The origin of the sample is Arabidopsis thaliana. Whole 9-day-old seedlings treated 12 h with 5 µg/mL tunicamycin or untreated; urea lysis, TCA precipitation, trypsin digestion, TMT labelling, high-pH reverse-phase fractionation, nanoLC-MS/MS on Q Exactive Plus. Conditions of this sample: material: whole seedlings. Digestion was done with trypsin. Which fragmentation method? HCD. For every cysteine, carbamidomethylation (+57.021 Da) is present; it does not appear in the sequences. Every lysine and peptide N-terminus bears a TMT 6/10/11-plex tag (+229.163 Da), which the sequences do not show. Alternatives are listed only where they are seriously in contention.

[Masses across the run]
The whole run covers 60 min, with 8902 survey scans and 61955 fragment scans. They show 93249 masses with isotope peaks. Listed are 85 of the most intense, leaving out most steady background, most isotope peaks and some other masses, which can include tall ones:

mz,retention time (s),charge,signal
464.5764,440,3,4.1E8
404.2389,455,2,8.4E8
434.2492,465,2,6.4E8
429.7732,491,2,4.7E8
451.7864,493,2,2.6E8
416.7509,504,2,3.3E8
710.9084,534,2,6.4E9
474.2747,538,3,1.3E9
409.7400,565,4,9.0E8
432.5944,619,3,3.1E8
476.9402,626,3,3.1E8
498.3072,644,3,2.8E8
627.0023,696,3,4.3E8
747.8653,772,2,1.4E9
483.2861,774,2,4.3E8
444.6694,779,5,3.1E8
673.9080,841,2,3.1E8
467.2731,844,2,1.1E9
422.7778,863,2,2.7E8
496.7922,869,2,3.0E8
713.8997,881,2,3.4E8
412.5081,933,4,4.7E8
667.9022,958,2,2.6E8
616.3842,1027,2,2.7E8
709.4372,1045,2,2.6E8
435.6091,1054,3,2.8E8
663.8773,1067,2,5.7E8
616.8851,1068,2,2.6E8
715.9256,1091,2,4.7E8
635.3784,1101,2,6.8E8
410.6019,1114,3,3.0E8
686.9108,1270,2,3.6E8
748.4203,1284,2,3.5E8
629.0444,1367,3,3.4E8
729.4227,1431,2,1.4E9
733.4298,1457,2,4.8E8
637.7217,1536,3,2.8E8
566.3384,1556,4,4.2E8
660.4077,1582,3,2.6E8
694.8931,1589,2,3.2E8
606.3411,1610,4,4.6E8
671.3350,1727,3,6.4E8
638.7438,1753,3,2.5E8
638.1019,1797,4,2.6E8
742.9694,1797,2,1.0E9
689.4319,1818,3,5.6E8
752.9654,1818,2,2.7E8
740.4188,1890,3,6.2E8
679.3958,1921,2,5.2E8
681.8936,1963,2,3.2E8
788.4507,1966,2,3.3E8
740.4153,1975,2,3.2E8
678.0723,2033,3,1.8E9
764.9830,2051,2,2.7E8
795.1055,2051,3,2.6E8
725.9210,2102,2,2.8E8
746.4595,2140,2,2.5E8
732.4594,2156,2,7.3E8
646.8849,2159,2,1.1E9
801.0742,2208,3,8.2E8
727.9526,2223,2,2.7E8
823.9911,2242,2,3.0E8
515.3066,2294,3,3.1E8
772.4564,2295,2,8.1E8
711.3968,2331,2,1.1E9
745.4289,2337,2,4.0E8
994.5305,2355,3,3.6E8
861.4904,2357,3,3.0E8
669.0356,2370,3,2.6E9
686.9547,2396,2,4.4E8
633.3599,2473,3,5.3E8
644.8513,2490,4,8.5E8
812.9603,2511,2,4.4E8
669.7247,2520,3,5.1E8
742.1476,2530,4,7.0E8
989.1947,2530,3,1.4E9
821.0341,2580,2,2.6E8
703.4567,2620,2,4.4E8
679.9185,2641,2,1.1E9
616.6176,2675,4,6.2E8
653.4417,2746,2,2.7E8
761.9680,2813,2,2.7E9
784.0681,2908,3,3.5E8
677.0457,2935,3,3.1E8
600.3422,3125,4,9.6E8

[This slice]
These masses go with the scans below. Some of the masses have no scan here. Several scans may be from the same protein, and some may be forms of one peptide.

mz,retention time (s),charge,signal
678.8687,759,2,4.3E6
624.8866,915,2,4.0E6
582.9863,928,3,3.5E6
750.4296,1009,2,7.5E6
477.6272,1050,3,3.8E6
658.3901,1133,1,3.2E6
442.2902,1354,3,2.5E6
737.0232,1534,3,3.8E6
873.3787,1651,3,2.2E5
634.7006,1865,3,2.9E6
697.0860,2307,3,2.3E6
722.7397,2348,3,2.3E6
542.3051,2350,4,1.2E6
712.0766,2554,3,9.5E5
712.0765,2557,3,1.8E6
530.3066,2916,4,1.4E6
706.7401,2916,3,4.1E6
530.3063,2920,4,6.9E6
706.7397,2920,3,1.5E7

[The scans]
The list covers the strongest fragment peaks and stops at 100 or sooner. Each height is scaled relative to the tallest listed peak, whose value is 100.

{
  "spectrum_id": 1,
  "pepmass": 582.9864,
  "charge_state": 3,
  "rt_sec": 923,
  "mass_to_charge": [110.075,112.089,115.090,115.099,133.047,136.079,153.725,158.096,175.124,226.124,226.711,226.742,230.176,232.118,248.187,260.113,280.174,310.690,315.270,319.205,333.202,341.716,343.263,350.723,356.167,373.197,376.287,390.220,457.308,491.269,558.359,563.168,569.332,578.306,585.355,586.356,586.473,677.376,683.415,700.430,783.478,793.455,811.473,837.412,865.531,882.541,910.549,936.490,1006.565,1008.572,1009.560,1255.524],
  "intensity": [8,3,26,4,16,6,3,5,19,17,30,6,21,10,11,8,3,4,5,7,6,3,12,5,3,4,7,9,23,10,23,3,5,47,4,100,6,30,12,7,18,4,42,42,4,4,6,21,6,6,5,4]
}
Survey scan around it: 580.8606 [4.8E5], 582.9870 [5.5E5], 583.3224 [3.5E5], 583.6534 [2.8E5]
Explained peaks:
y1: 175.124
y3: 390.220
y4: 491.269
y5: 578.306
y6: 677.376
y7: 837.412
y8: 936.490
b1: 343.263
b2: 457.308
b3: 586.356
b4: 683.415
b5: 811.473
b6: 910.549
y1-NH3: 158.096
y3-NH3: 373.197
b3-NH3: 569.332
a1: 315.270
a3: 558.359
a5: 783.478
a6: 882.541
int PQ: 226.124
int VC-CO: 232.118
int VC: 260.113
imm(R-NH3): 112.089
imm(C(cam)): 133.047
cleaved tag: 230.176
Match: LNEPQVCVSTTNR (99%)

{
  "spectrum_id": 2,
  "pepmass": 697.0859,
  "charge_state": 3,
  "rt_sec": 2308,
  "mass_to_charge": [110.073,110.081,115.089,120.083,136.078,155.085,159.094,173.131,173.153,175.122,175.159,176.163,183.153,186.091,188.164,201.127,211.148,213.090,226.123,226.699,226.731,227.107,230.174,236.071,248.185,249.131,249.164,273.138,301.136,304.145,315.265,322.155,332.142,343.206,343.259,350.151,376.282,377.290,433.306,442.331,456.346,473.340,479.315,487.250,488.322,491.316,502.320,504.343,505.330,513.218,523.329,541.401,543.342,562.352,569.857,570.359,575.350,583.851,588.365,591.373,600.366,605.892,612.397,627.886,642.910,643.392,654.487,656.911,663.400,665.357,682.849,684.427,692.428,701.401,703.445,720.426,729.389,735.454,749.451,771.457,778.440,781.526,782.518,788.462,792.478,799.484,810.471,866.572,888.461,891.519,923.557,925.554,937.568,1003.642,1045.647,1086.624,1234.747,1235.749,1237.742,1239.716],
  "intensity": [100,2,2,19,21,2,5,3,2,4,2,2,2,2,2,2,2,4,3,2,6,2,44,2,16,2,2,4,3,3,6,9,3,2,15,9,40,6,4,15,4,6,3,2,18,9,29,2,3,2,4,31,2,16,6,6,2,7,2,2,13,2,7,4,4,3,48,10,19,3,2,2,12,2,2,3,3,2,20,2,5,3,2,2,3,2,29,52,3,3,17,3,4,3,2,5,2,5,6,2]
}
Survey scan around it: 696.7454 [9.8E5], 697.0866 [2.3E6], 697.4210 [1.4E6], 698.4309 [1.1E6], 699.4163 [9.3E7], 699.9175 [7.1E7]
Explained peaks:
y1: 376.282
y2: 491.316
y3: 562.352
y4: 663.400
y5: 810.471
y6: 923.557
y7: 1086.624
b1: 343.259
b2: 442.331
b3: 541.401
b4: 654.487
b6: 866.572
b7: 1003.642
b7²⁺: 502.320
b8²⁺: 583.851
a1: 315.265
int IP-CO: 183.153
int IP: 211.148
int PD: 213.090
int FT: 249.131
int HY-CO: 273.138
int HY: 301.136
int PDH: 350.151
int PDHY: 513.218
imm(H): 110.073
imm(F): 120.083
imm(Y): 136.078
cleaved tag: 230.174
y1 13C: 377.290
Match: IVVIPDHYIFTADK (99%)

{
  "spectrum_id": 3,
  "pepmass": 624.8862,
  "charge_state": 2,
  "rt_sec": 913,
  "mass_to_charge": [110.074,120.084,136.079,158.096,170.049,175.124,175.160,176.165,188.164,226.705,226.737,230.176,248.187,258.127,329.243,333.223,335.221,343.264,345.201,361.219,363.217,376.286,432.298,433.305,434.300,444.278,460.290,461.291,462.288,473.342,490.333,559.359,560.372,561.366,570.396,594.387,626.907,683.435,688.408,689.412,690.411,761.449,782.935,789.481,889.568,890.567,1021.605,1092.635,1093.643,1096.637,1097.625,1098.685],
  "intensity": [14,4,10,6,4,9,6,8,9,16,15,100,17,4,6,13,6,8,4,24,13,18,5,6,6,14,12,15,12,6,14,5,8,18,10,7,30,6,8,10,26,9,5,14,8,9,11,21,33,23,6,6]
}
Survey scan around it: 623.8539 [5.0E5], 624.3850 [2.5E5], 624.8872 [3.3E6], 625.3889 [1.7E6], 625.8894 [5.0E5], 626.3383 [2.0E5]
Explained peaks:
y1: 376.286
y2: 433.305
y3: 490.333
y4: 561.366
y5: 690.411
y6: 789.481
b1: 361.219
b2: 460.290
b3: 559.359
b4: 688.408
a1: 333.223
a2: 432.298
cleaved tag: 230.176
Match: MVVEAGGK (99%)

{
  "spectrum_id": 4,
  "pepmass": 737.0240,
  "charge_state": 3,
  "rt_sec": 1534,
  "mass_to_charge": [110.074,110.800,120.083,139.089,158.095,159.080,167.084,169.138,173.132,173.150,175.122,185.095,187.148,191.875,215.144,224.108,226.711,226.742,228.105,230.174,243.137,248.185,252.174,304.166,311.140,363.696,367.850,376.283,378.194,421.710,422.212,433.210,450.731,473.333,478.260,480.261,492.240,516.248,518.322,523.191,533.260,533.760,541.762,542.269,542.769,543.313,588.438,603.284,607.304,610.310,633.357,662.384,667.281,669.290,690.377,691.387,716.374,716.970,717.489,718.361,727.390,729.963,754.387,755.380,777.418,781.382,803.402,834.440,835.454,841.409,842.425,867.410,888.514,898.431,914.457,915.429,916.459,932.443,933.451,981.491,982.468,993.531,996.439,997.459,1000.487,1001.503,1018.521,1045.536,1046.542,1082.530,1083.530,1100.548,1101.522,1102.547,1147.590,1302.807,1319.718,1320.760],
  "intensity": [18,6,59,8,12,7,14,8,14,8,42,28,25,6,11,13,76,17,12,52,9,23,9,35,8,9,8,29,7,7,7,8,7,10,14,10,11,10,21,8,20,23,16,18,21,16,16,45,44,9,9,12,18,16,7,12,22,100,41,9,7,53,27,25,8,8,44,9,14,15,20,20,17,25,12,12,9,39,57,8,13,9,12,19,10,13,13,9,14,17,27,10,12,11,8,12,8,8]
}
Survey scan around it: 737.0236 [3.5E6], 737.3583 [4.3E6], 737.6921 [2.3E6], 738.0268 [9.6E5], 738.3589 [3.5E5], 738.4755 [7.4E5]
Explained peaks:
y1: 175.122
y2: 304.166
y3: 433.210
y5: 667.281
y8: 996.439
b2: 478.260
b3: 607.304
b5: 841.409
b6: 898.431
y1-NH3: 158.095
y4-CH4SO: 516.248
y5-CH4SO: 603.284
y6-CH4SO: 716.374
y7-CH4SO: 803.402
y8-CH4SO: 932.443
y9-CH4SO: 1045.536
b3-CH4SO: 543.313
b4-CH4SO: 690.377
b5-CH4SO: 777.418
b6-CH4SO: 834.440
imm(F): 120.083
cleaved tag: 230.174
Match: TM(ox)EFSGTTIESLSM(ox)EER (99%)

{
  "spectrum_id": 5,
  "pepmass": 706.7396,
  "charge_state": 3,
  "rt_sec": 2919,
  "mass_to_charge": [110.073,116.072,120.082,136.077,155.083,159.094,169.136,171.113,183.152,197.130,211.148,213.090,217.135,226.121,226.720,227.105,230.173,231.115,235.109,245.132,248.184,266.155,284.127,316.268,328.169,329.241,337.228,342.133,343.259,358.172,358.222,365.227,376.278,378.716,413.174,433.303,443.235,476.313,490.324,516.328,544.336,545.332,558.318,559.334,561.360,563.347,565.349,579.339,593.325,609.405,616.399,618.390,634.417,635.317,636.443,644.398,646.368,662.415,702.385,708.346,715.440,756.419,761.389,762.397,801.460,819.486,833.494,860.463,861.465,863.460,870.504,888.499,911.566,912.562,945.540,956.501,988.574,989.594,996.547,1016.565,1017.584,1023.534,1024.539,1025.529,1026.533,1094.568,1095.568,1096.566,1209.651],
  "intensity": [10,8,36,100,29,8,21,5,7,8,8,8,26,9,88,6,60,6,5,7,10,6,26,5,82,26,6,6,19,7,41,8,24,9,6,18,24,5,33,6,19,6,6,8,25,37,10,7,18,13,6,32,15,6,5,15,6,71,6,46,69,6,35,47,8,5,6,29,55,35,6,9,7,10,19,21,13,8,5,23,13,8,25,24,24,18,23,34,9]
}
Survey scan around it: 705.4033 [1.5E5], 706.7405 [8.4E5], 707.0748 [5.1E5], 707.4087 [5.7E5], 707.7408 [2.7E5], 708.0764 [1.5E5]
Explained peaks:
y1: 376.278
y2: 433.303
y3: 490.324
y4: 561.360
y5: 618.390
y6: 715.440
y6²⁺: 358.222
y8: 911.566
b1: 329.241
b3: 646.368
b4: 761.389
b5: 860.463
b6: 1023.534
b7: 1094.568
y4-NH3: 544.336
int PGA: 226.121
imm(Y): 136.077
imm(W): 159.094
cleaved tag: 230.173
y4-NH3 13C: 545.332
b7 13C: 1095.568
Match: VWMDVYALPVPGAGGK (99%)

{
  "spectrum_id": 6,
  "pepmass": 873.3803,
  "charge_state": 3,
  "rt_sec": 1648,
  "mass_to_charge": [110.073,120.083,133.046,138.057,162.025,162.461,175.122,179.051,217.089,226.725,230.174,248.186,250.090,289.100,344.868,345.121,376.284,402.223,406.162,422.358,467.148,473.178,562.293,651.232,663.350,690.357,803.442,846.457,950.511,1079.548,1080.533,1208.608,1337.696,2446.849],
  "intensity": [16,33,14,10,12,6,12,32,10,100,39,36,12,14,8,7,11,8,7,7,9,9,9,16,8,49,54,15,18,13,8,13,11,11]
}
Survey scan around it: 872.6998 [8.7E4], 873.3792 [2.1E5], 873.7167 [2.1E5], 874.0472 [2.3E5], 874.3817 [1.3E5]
Explained peaks:
y1: 179.051
y2: 250.090
y4: 467.148
y6: 651.232
b3: 562.293
b4: 690.357
b5: 803.442
b6: 950.511
b7: 1079.548
b8: 1208.608
y3-H2O: 289.100
int DT: 217.089
int FEE: 406.162
imm(F): 120.083
imm(C(cam)): 133.046
cleaved tag: 230.174
Match: TCAQIFEEAGCDTPASPSCGAC (90%)

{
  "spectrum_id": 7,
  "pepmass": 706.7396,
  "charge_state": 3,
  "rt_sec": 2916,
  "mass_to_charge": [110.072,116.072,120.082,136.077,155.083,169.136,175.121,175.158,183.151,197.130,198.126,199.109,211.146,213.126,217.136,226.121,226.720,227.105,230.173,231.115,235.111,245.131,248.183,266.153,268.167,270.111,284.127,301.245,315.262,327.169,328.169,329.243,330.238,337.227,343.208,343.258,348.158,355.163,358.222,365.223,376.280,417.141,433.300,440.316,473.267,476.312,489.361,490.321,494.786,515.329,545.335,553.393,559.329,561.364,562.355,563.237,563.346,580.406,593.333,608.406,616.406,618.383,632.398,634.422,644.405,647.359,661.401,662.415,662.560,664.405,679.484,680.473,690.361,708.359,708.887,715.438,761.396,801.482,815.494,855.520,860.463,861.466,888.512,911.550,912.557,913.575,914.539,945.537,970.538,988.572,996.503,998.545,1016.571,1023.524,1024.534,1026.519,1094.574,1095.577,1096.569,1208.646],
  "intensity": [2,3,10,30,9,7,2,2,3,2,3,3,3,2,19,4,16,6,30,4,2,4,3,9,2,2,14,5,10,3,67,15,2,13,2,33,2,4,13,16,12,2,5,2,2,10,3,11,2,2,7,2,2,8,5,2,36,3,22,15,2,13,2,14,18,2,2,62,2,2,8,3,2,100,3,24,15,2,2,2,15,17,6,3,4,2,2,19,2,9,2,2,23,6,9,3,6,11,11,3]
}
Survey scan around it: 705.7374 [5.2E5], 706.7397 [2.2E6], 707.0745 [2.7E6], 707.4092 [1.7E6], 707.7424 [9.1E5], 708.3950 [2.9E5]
Same precursor as scan 5 and at about the same time. Shared peaks include that scan's y1, y2, y3, y4, y5, y6, y6²⁺ and y8.
Explained peaks:
y1: 376.280
y2: 433.300
y3: 490.321
y4: 561.364
y5: 618.383
y6: 715.438
y6²⁺: 358.222
y8: 911.550
b1: 329.243
b2: 515.329
b4: 761.396
b5: 860.463
b6: 1023.524
b7: 1094.574
a1: 301.245
imm(Y): 136.077
cleaved tag: 230.173
Match: VWMDVYALPVPGAGGK (99%)

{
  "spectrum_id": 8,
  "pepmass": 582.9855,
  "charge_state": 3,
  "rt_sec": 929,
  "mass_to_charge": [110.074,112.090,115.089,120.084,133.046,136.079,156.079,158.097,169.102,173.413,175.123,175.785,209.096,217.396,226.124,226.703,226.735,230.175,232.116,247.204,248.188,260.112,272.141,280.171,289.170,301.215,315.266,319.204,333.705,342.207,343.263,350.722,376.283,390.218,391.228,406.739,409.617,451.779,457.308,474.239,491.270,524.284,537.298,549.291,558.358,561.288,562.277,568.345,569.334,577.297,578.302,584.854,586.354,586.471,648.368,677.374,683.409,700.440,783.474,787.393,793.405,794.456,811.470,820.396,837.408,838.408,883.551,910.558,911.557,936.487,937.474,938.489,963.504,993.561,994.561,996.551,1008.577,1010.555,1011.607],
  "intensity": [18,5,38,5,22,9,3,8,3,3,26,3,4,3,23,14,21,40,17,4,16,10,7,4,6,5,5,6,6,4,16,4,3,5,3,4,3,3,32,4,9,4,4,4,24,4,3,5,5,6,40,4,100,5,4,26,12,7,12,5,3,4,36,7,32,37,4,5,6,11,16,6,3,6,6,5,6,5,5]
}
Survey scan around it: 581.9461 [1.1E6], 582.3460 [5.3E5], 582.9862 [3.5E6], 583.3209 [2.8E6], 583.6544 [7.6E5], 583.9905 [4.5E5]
Same precursor as scan 1 and at about the same time. Recurring here: that scan's b5, y1, y3, y4, y5, y6, y7 and y8.
Explained peaks:
y1: 175.123
y2: 289.170
y3: 390.218
y4: 491.270
y5: 578.302
y6: 677.374
y7: 837.408
y8: 936.487
b1: 343.263
b2: 457.308
b3: 586.354
b4: 683.409
b5: 811.470
y1-NH3: 158.097
y2-NH3: 272.141
y4-NH3: 474.239
b3-H2O: 568.345
a1: 315.266
a3: 558.358
a5: 783.474
int PQ: 226.124
int VC-CO: 232.116
int VC: 260.112
imm(R-NH3): 112.090
imm(C(cam)): 133.046
cleaved tag: 230.175
Match: LNEPQVCVSTTNR (99%)

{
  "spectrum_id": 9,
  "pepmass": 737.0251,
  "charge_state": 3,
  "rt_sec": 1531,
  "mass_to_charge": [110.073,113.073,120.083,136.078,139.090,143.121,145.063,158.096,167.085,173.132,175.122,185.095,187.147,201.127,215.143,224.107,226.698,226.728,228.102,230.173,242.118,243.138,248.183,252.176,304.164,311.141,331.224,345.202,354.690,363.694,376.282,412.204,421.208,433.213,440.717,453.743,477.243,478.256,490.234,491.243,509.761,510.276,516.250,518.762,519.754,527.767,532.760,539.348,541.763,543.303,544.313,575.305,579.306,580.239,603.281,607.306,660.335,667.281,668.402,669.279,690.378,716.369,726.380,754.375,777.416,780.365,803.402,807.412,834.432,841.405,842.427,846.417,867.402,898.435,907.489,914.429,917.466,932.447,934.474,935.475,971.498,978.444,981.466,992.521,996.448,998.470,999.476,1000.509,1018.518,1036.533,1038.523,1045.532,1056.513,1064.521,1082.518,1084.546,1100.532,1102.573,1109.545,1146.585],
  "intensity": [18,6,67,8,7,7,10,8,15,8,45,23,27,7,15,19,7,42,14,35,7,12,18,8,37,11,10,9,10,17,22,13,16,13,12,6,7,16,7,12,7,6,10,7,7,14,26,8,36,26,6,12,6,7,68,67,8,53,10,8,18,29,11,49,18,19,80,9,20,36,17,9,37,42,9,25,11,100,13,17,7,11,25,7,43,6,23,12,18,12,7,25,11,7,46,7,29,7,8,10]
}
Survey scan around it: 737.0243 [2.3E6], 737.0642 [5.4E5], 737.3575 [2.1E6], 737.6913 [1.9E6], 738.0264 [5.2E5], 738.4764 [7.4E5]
The same precursor as scan 4 and at about the same time. Recurring here: scan 4's b3, b5, b6, y1, y2, y3, y5 and y8.
Explained peaks:
y1: 175.122
y2: 304.164
y3: 433.213
y4: 580.239
y5: 667.281
y6: 780.365
y7: 867.402
y8: 996.448
y9: 1109.545
b1: 331.224
b2: 478.256
b3: 607.306
b4: 754.375
b5: 841.405
b6: 898.435
b7: 999.476
b8: 1100.532
y1-NH3: 158.096
y4-CH4SO: 516.250
y5-CH4SO: 603.281
y6-CH4SO: 716.369
y7-CH4SO: 803.402
y8-CH4SO: 932.447
y8-H2O: 978.444
y9-CH4SO: 1045.532
y10-CH4SO: 1146.585
b3-CH4SO: 543.303
b4-CH4SO: 690.378
b5-CH4SO: 777.416
b6-CH4SO: 834.432
b7-CH4SO: 935.475
b7-H2O: 981.466
b8-CH4SO: 1036.533
b8-H2O: 1082.518
a3: 579.306
a4: 726.380
a7: 971.498
imm(F): 120.083
cleaved tag: 230.173
b3-CH4SO 13C: 544.313
Match: TM(ox)EFSGTTIESLSM(ox)EER (99%)

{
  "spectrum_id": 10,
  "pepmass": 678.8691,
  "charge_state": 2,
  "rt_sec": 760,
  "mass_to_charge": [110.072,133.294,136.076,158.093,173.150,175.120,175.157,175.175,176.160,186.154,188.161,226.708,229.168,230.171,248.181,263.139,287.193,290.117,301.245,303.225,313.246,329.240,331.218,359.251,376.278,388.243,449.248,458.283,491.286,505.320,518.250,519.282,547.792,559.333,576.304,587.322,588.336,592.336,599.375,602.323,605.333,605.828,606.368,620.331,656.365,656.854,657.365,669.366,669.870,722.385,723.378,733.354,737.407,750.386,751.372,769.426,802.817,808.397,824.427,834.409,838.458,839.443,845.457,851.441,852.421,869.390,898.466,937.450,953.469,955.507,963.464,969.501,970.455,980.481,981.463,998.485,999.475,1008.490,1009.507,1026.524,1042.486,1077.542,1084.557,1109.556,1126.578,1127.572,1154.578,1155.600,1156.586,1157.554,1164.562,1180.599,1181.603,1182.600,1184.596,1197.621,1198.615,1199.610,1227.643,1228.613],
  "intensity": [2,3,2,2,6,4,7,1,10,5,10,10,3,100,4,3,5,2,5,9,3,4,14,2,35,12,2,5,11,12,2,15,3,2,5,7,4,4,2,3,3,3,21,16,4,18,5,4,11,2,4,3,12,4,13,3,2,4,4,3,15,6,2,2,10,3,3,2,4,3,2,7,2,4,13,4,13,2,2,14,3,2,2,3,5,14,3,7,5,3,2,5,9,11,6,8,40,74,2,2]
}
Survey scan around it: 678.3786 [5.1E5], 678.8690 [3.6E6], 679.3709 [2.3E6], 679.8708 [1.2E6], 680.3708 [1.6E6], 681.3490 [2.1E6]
Explained peaks:
y1: 376.278
y2: 505.320
y3: 606.368
y4: 737.407
y5: 838.458
y6: 969.501
y7: 1026.524
b1: 331.218
b2: 388.243
b3: 519.282
b4: 620.331
b5: 751.372
b6: 852.421
b7: 981.463
y1-NH3: 359.251
b4-H2O: 602.323
b5-H2O: 733.354
b6-H2O: 834.409
a1: 303.225
a3: 491.286
a4: 592.336
a5: 723.378
a6: 824.427
a7: 953.469
prec-H2O²⁺: 669.870
int GMT: 290.117
cleaved tag: 230.171
Match: TGMTMTEK (90%)
Likely interfering peptide: VEEYTEK/2 at m/z 678.38, with b2 458.283, b3 587.322, b4 750.386, y4 769.426, b5 851.441, y5 898.466, b6 980.481

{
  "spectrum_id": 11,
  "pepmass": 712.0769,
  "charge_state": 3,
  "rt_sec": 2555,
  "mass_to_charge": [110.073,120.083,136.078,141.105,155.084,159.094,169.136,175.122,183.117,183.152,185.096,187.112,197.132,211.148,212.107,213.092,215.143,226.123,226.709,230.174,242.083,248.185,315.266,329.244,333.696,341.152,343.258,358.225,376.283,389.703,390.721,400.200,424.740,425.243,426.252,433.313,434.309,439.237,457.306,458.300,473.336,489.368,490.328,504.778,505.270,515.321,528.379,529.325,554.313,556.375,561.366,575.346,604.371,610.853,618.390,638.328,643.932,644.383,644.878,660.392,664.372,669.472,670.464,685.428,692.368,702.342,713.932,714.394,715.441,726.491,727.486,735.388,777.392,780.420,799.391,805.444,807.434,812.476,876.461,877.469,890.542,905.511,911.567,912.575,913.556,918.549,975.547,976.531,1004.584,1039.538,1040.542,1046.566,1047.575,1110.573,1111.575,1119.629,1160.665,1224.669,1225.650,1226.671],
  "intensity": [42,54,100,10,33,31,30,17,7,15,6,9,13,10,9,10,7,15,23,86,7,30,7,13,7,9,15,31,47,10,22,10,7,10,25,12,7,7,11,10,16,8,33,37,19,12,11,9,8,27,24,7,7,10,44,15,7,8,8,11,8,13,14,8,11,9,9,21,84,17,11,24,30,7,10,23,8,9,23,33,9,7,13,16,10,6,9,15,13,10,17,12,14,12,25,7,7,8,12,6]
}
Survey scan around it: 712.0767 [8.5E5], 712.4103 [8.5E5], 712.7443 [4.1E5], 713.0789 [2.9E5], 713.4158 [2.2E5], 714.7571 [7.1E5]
Relative to scan 5, this peptide measures about 16.01 Da heavier. The peaks in common include that scan's y1, y2, y3, y4, y5, y6, y6²⁺ and y8. Shifted by that mass: that scan's b4 to 777.392, b5 to 876.461, b6 to 1039.538, b7 to 1110.573.
Explained peaks:
y1: 376.283
y2: 433.313
y3: 490.328
y4: 561.366
y5: 618.390
y6: 715.441
y6²⁺: 358.225
y8: 911.567
b1: 329.244
b2: 515.321
b4: 777.392
b5: 876.461
b6: 1039.538
b7: 1110.573
b5-CH4SO: 812.476
b7-CH4SO: 1046.566
int PGA: 226.123
imm(Y): 136.078
imm(W): 159.094
cleaved tag: 230.174
y2 13C: 434.309
b7-CH4SO 13C: 1047.575
Match: VWM(ox)DVYALPVPGAGGK (99%)

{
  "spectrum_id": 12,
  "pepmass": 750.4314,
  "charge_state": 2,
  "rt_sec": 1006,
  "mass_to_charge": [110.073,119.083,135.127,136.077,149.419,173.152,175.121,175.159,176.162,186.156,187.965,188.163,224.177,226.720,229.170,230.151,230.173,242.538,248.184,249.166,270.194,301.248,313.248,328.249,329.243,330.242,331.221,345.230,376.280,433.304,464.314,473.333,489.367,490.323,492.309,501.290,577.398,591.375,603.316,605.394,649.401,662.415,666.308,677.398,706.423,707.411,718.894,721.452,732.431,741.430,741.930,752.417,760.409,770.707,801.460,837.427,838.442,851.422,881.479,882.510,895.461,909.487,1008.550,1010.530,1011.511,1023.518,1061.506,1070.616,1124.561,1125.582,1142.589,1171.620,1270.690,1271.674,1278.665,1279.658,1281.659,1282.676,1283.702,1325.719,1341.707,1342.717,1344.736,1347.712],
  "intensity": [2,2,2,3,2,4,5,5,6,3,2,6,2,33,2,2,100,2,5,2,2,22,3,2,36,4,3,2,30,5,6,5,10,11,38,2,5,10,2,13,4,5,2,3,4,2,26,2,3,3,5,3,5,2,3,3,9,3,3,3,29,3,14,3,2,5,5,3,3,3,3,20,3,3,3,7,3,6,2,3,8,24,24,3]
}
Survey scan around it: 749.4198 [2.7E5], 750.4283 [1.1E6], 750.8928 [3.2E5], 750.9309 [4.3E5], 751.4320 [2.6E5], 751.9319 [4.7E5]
Explained peaks:
y1: 376.280
y2: 433.304
y3: 490.323
y4: 591.375
y6: 838.442
y7: 895.461
y8: 1008.550
y9: 1171.620
b1: 329.243
b2: 492.309
b3: 605.394
b4: 662.415
b6: 909.487
b7: 1010.530
a1: 301.248
a2: 464.314
a3: 577.398
a6: 881.479
prec-H2O²⁺: 741.430
imm(Y): 136.077
cleaved tag: 230.173
b1 13C: 330.242
prec-H2O²⁺ 13C: 741.930
Match: VYIGSCTGGK (99%)

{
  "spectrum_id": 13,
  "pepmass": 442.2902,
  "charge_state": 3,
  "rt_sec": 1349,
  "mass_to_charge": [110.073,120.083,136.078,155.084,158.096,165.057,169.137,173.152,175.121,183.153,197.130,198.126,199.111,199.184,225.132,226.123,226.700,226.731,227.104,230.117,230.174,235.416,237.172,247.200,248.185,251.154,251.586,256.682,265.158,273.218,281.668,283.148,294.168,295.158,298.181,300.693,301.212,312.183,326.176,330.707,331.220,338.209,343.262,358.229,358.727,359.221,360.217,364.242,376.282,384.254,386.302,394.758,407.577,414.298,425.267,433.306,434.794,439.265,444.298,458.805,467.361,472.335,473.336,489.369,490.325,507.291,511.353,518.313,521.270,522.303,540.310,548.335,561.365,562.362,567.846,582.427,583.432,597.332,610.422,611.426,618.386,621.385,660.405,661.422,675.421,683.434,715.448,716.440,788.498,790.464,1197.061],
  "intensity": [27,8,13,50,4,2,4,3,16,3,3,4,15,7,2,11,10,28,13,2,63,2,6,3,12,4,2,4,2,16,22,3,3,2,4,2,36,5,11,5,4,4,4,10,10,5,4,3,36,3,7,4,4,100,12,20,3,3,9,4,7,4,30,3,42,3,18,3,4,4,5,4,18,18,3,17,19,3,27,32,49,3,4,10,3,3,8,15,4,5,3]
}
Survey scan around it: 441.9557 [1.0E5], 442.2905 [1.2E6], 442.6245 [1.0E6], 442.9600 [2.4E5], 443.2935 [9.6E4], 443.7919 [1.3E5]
Against scan 5, this peptide measures about 793.35 Da lighter. The peaks in common include that scan's y1, y2, y3, y4, y5, y6 and y6²⁺. Moved by the same mass: scan 5's b7 to 301.212 (b1 here).
Explained peaks:
y1: 376.282
y2: 433.306
y3: 490.325
y4: 561.365
y5: 618.386
y6: 715.448
y6²⁺: 358.229
b1: 301.212
b2: 414.298
b3: 511.353
b4: 610.422
a1: 273.218
a2: 386.302
a4: 582.427
int PGA: 226.123
int PGAG: 283.148
cleaved tag: 230.174
Match: ALPVPGAGGK (99%)

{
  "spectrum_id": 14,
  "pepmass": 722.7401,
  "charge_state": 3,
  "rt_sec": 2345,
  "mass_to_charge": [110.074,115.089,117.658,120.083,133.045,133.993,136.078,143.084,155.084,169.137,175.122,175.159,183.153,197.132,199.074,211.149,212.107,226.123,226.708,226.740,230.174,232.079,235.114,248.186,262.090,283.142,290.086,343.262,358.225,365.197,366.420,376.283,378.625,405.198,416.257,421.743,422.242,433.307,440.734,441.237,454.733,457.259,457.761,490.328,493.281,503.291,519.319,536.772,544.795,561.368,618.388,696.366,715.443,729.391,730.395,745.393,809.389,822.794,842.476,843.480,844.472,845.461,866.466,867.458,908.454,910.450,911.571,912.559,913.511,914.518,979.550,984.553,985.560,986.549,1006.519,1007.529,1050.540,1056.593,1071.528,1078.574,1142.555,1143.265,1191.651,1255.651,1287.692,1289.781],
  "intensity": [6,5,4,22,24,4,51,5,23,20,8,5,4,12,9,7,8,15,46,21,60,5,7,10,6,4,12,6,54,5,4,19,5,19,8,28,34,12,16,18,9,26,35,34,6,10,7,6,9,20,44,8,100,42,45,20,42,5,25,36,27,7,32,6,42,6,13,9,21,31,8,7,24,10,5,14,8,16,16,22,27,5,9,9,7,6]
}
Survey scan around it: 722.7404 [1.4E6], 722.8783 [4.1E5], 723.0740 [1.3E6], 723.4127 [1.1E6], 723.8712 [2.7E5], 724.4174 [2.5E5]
Relative to scan 11, this peptide measures about 31.99 Da heavier. The peaks in common include scan 11's y1, y2, y3, y4, y5, y6, y6²⁺ and y8. Moved by the same mass: that scan's b4 to 809.389, b5 to 908.454, b6 to 1071.528, b7 to 1142.555.
Explained peaks:
y1: 376.283
y2: 433.307
y3: 490.328
y4: 561.368
y5: 618.388
y6: 715.443
y6²⁺: 358.225
y8: 911.571
b4: 809.389
b5: 908.454
b6: 1071.528
b7: 1142.555
b8: 1255.651
b4-CH4SO: 745.393
b6-CH4SO: 1007.529
b7-CH4SO: 1078.574
b8-CH4SO: 1191.651
a2: 519.319
int PGA: 226.123
int PGAG: 283.142
int PVPGA: 422.242
imm(Y): 136.078
cleaved tag: 230.174
y8 13C: 912.559
Match: VW(diox)M(ox)DVYALPVPGAGGK (85%)

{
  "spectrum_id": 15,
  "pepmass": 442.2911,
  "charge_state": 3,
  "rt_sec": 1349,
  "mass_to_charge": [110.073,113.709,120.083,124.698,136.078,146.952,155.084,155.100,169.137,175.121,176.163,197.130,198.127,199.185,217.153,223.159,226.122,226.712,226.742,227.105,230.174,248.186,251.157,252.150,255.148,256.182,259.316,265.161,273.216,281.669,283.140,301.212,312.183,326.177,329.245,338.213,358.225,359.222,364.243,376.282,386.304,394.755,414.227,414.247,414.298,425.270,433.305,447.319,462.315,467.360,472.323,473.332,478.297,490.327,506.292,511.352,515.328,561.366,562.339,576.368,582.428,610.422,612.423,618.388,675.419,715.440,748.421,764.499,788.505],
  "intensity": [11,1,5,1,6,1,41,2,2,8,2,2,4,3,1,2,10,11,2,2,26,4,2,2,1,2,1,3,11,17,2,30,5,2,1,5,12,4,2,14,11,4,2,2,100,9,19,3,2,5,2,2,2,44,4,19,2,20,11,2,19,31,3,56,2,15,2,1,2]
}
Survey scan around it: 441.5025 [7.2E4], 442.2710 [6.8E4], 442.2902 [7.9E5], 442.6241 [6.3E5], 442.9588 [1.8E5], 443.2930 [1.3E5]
Same precursor as scan 13 and at about the same time. Recurring here: scan 13's b4, y1, y2, y3, y4, y5, y6 and y6²⁺.
Explained peaks:
y1: 376.282
y2: 433.305
y2²⁺: 217.153
y3: 490.327
y4: 561.366
y5: 618.388
y6: 715.440
y6²⁺: 358.225
b1: 301.212
b2: 414.298
b3: 511.352
b4: 610.422
b6: 764.499
y3-H2O: 472.323
a1: 273.216
a2: 386.304
a4: 582.428
int PG: 155.084
int PV-CO: 169.137
int PV: 197.130
int PGA: 226.122
int PGAG: 283.140
cleaved tag: 230.174
Match: ALPVPGAGGK (99%)

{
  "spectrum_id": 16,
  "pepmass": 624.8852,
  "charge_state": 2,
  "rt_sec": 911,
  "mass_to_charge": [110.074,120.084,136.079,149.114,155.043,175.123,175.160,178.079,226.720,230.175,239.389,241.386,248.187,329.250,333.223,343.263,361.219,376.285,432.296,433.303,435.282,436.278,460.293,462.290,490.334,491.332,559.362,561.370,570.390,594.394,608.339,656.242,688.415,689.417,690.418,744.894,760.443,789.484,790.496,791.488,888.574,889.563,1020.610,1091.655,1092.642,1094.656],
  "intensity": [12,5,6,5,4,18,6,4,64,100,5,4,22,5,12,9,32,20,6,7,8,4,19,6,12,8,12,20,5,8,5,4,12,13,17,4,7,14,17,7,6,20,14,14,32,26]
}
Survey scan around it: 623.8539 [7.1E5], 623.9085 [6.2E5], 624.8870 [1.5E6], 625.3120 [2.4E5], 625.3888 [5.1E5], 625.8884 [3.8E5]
Same precursor as scan 3 and at about the same time. Shared peaks include scan 3's b3, b4, y1, y2, y3, y4, y5 and y6.
Explained peaks:
y1: 376.285
y2: 433.303
y3: 490.334
y4: 561.370
y5: 690.418
y6: 789.484
y7: 888.574
b1: 361.219
b2: 460.293
b3: 559.362
b4: 688.415
y7-NH3²⁺: 436.278
a1: 333.223
a2: 432.296
cleaved tag: 230.175
y3 13C: 491.332
Match: MVVEAGGK (99%)

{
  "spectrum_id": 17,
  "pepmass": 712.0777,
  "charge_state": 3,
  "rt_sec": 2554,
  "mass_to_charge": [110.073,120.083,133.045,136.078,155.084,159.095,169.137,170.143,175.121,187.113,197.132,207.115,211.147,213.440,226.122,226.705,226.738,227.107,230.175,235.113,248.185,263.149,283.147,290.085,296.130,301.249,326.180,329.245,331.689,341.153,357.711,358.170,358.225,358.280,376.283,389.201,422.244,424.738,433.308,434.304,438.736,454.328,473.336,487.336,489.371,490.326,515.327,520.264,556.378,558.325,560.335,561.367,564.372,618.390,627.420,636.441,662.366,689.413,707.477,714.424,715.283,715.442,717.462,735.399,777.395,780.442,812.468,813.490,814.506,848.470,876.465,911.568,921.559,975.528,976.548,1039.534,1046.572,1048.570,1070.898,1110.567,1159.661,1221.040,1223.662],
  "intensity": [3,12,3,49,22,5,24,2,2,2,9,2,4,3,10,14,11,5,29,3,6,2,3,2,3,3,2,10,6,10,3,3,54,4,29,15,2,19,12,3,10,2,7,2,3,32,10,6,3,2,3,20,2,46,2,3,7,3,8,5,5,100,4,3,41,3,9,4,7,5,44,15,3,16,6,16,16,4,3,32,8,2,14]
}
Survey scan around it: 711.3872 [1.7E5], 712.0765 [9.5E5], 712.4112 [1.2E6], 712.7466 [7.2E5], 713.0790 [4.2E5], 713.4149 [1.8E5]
The same precursor as scan 11 and at about the same time. Shared peaks include that scan's y1, y2, y3, y4, y5, y6, y6²⁺ and y8.
Explained peaks:
y1: 376.283
y2: 433.308
y3: 490.326
y4: 561.367
y5: 618.390
y6: 715.442
y6²⁺: 358.225
y7: 814.506
y8: 911.568
b1: 329.245
b2: 515.327
b3: 662.366
b4: 777.395
b5: 876.465
b6: 1039.534
b7: 1110.567
b8: 1223.662
b5-CH4SO: 812.468
b6-CH4SO: 975.528
b7-CH4SO: 1046.572
b8-CH4SO: 1159.661
a1: 301.249
a2: 487.336
a5: 848.470
int PG: 155.084
int PV-CO: 169.137
int PV: 197.132
int YA-CO: 207.115
int LP: 211.147
int PGA: 226.122
int YA: 235.113
int VY: 263.149
int PGAG: 283.147
int PVPGA: 422.244
imm(Y): 136.078
imm(W): 159.095
cleaved tag: 230.175
int PV-CO 13C: 170.143
y2 13C: 434.304
Match: VWM(ox)DVYALPVPGAGGK (99%)

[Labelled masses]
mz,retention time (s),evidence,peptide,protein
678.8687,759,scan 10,TGMTMTEK,IIL1
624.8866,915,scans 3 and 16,MVVEAGGK,IIL1
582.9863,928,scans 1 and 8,LNEPQVCVSTTNR,IIL1
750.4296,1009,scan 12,VYIGSCTGGK,IIL1
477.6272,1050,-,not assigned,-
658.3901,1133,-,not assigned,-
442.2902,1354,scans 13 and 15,ALPVPGAGGK,IIL1
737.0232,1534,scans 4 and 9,TM(ox)EFSGTTIESLSM(ox)EER,IIL1
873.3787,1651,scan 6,TCAQIFEEAGCDTPASPSCGAC,IIL1
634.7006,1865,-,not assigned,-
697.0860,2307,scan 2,IVVIPDHYIFTADK,IIL1
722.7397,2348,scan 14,VW(diox)M(ox)DVYALPVPGAGGK,IIL1
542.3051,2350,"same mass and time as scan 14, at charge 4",VW(diox)M(ox)DVYALPVPGAGGK,IIL1
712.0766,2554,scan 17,VWM(ox)DVYALPVPGAGGK,IIL1
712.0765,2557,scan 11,VWM(ox)DVYALPVPGAGGK,IIL1
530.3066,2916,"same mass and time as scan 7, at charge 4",VWMDVYALPVPGAGGK,IIL1
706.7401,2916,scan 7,VWMDVYALPVPGAGGK,IIL1
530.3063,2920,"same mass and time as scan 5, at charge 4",VWMDVYALPVPGAGGK,IIL1
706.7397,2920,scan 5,VWMDVYALPVPGAGGK,IIL1

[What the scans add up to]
- Scans 1, 2, 3, 4, 5, 6, 7, 8, 9, 10, 11, 12, 13, 14, 15, 16 and 17: 9 peptides of 3-isopropylmalate dehydratase large subunit, chloroplastic (IIL1, Q94AR8). These scans cover residues 65-72, 126-139, 271-287, 293-300, 371-380, 411-448 and 459-471 of its 509 residues.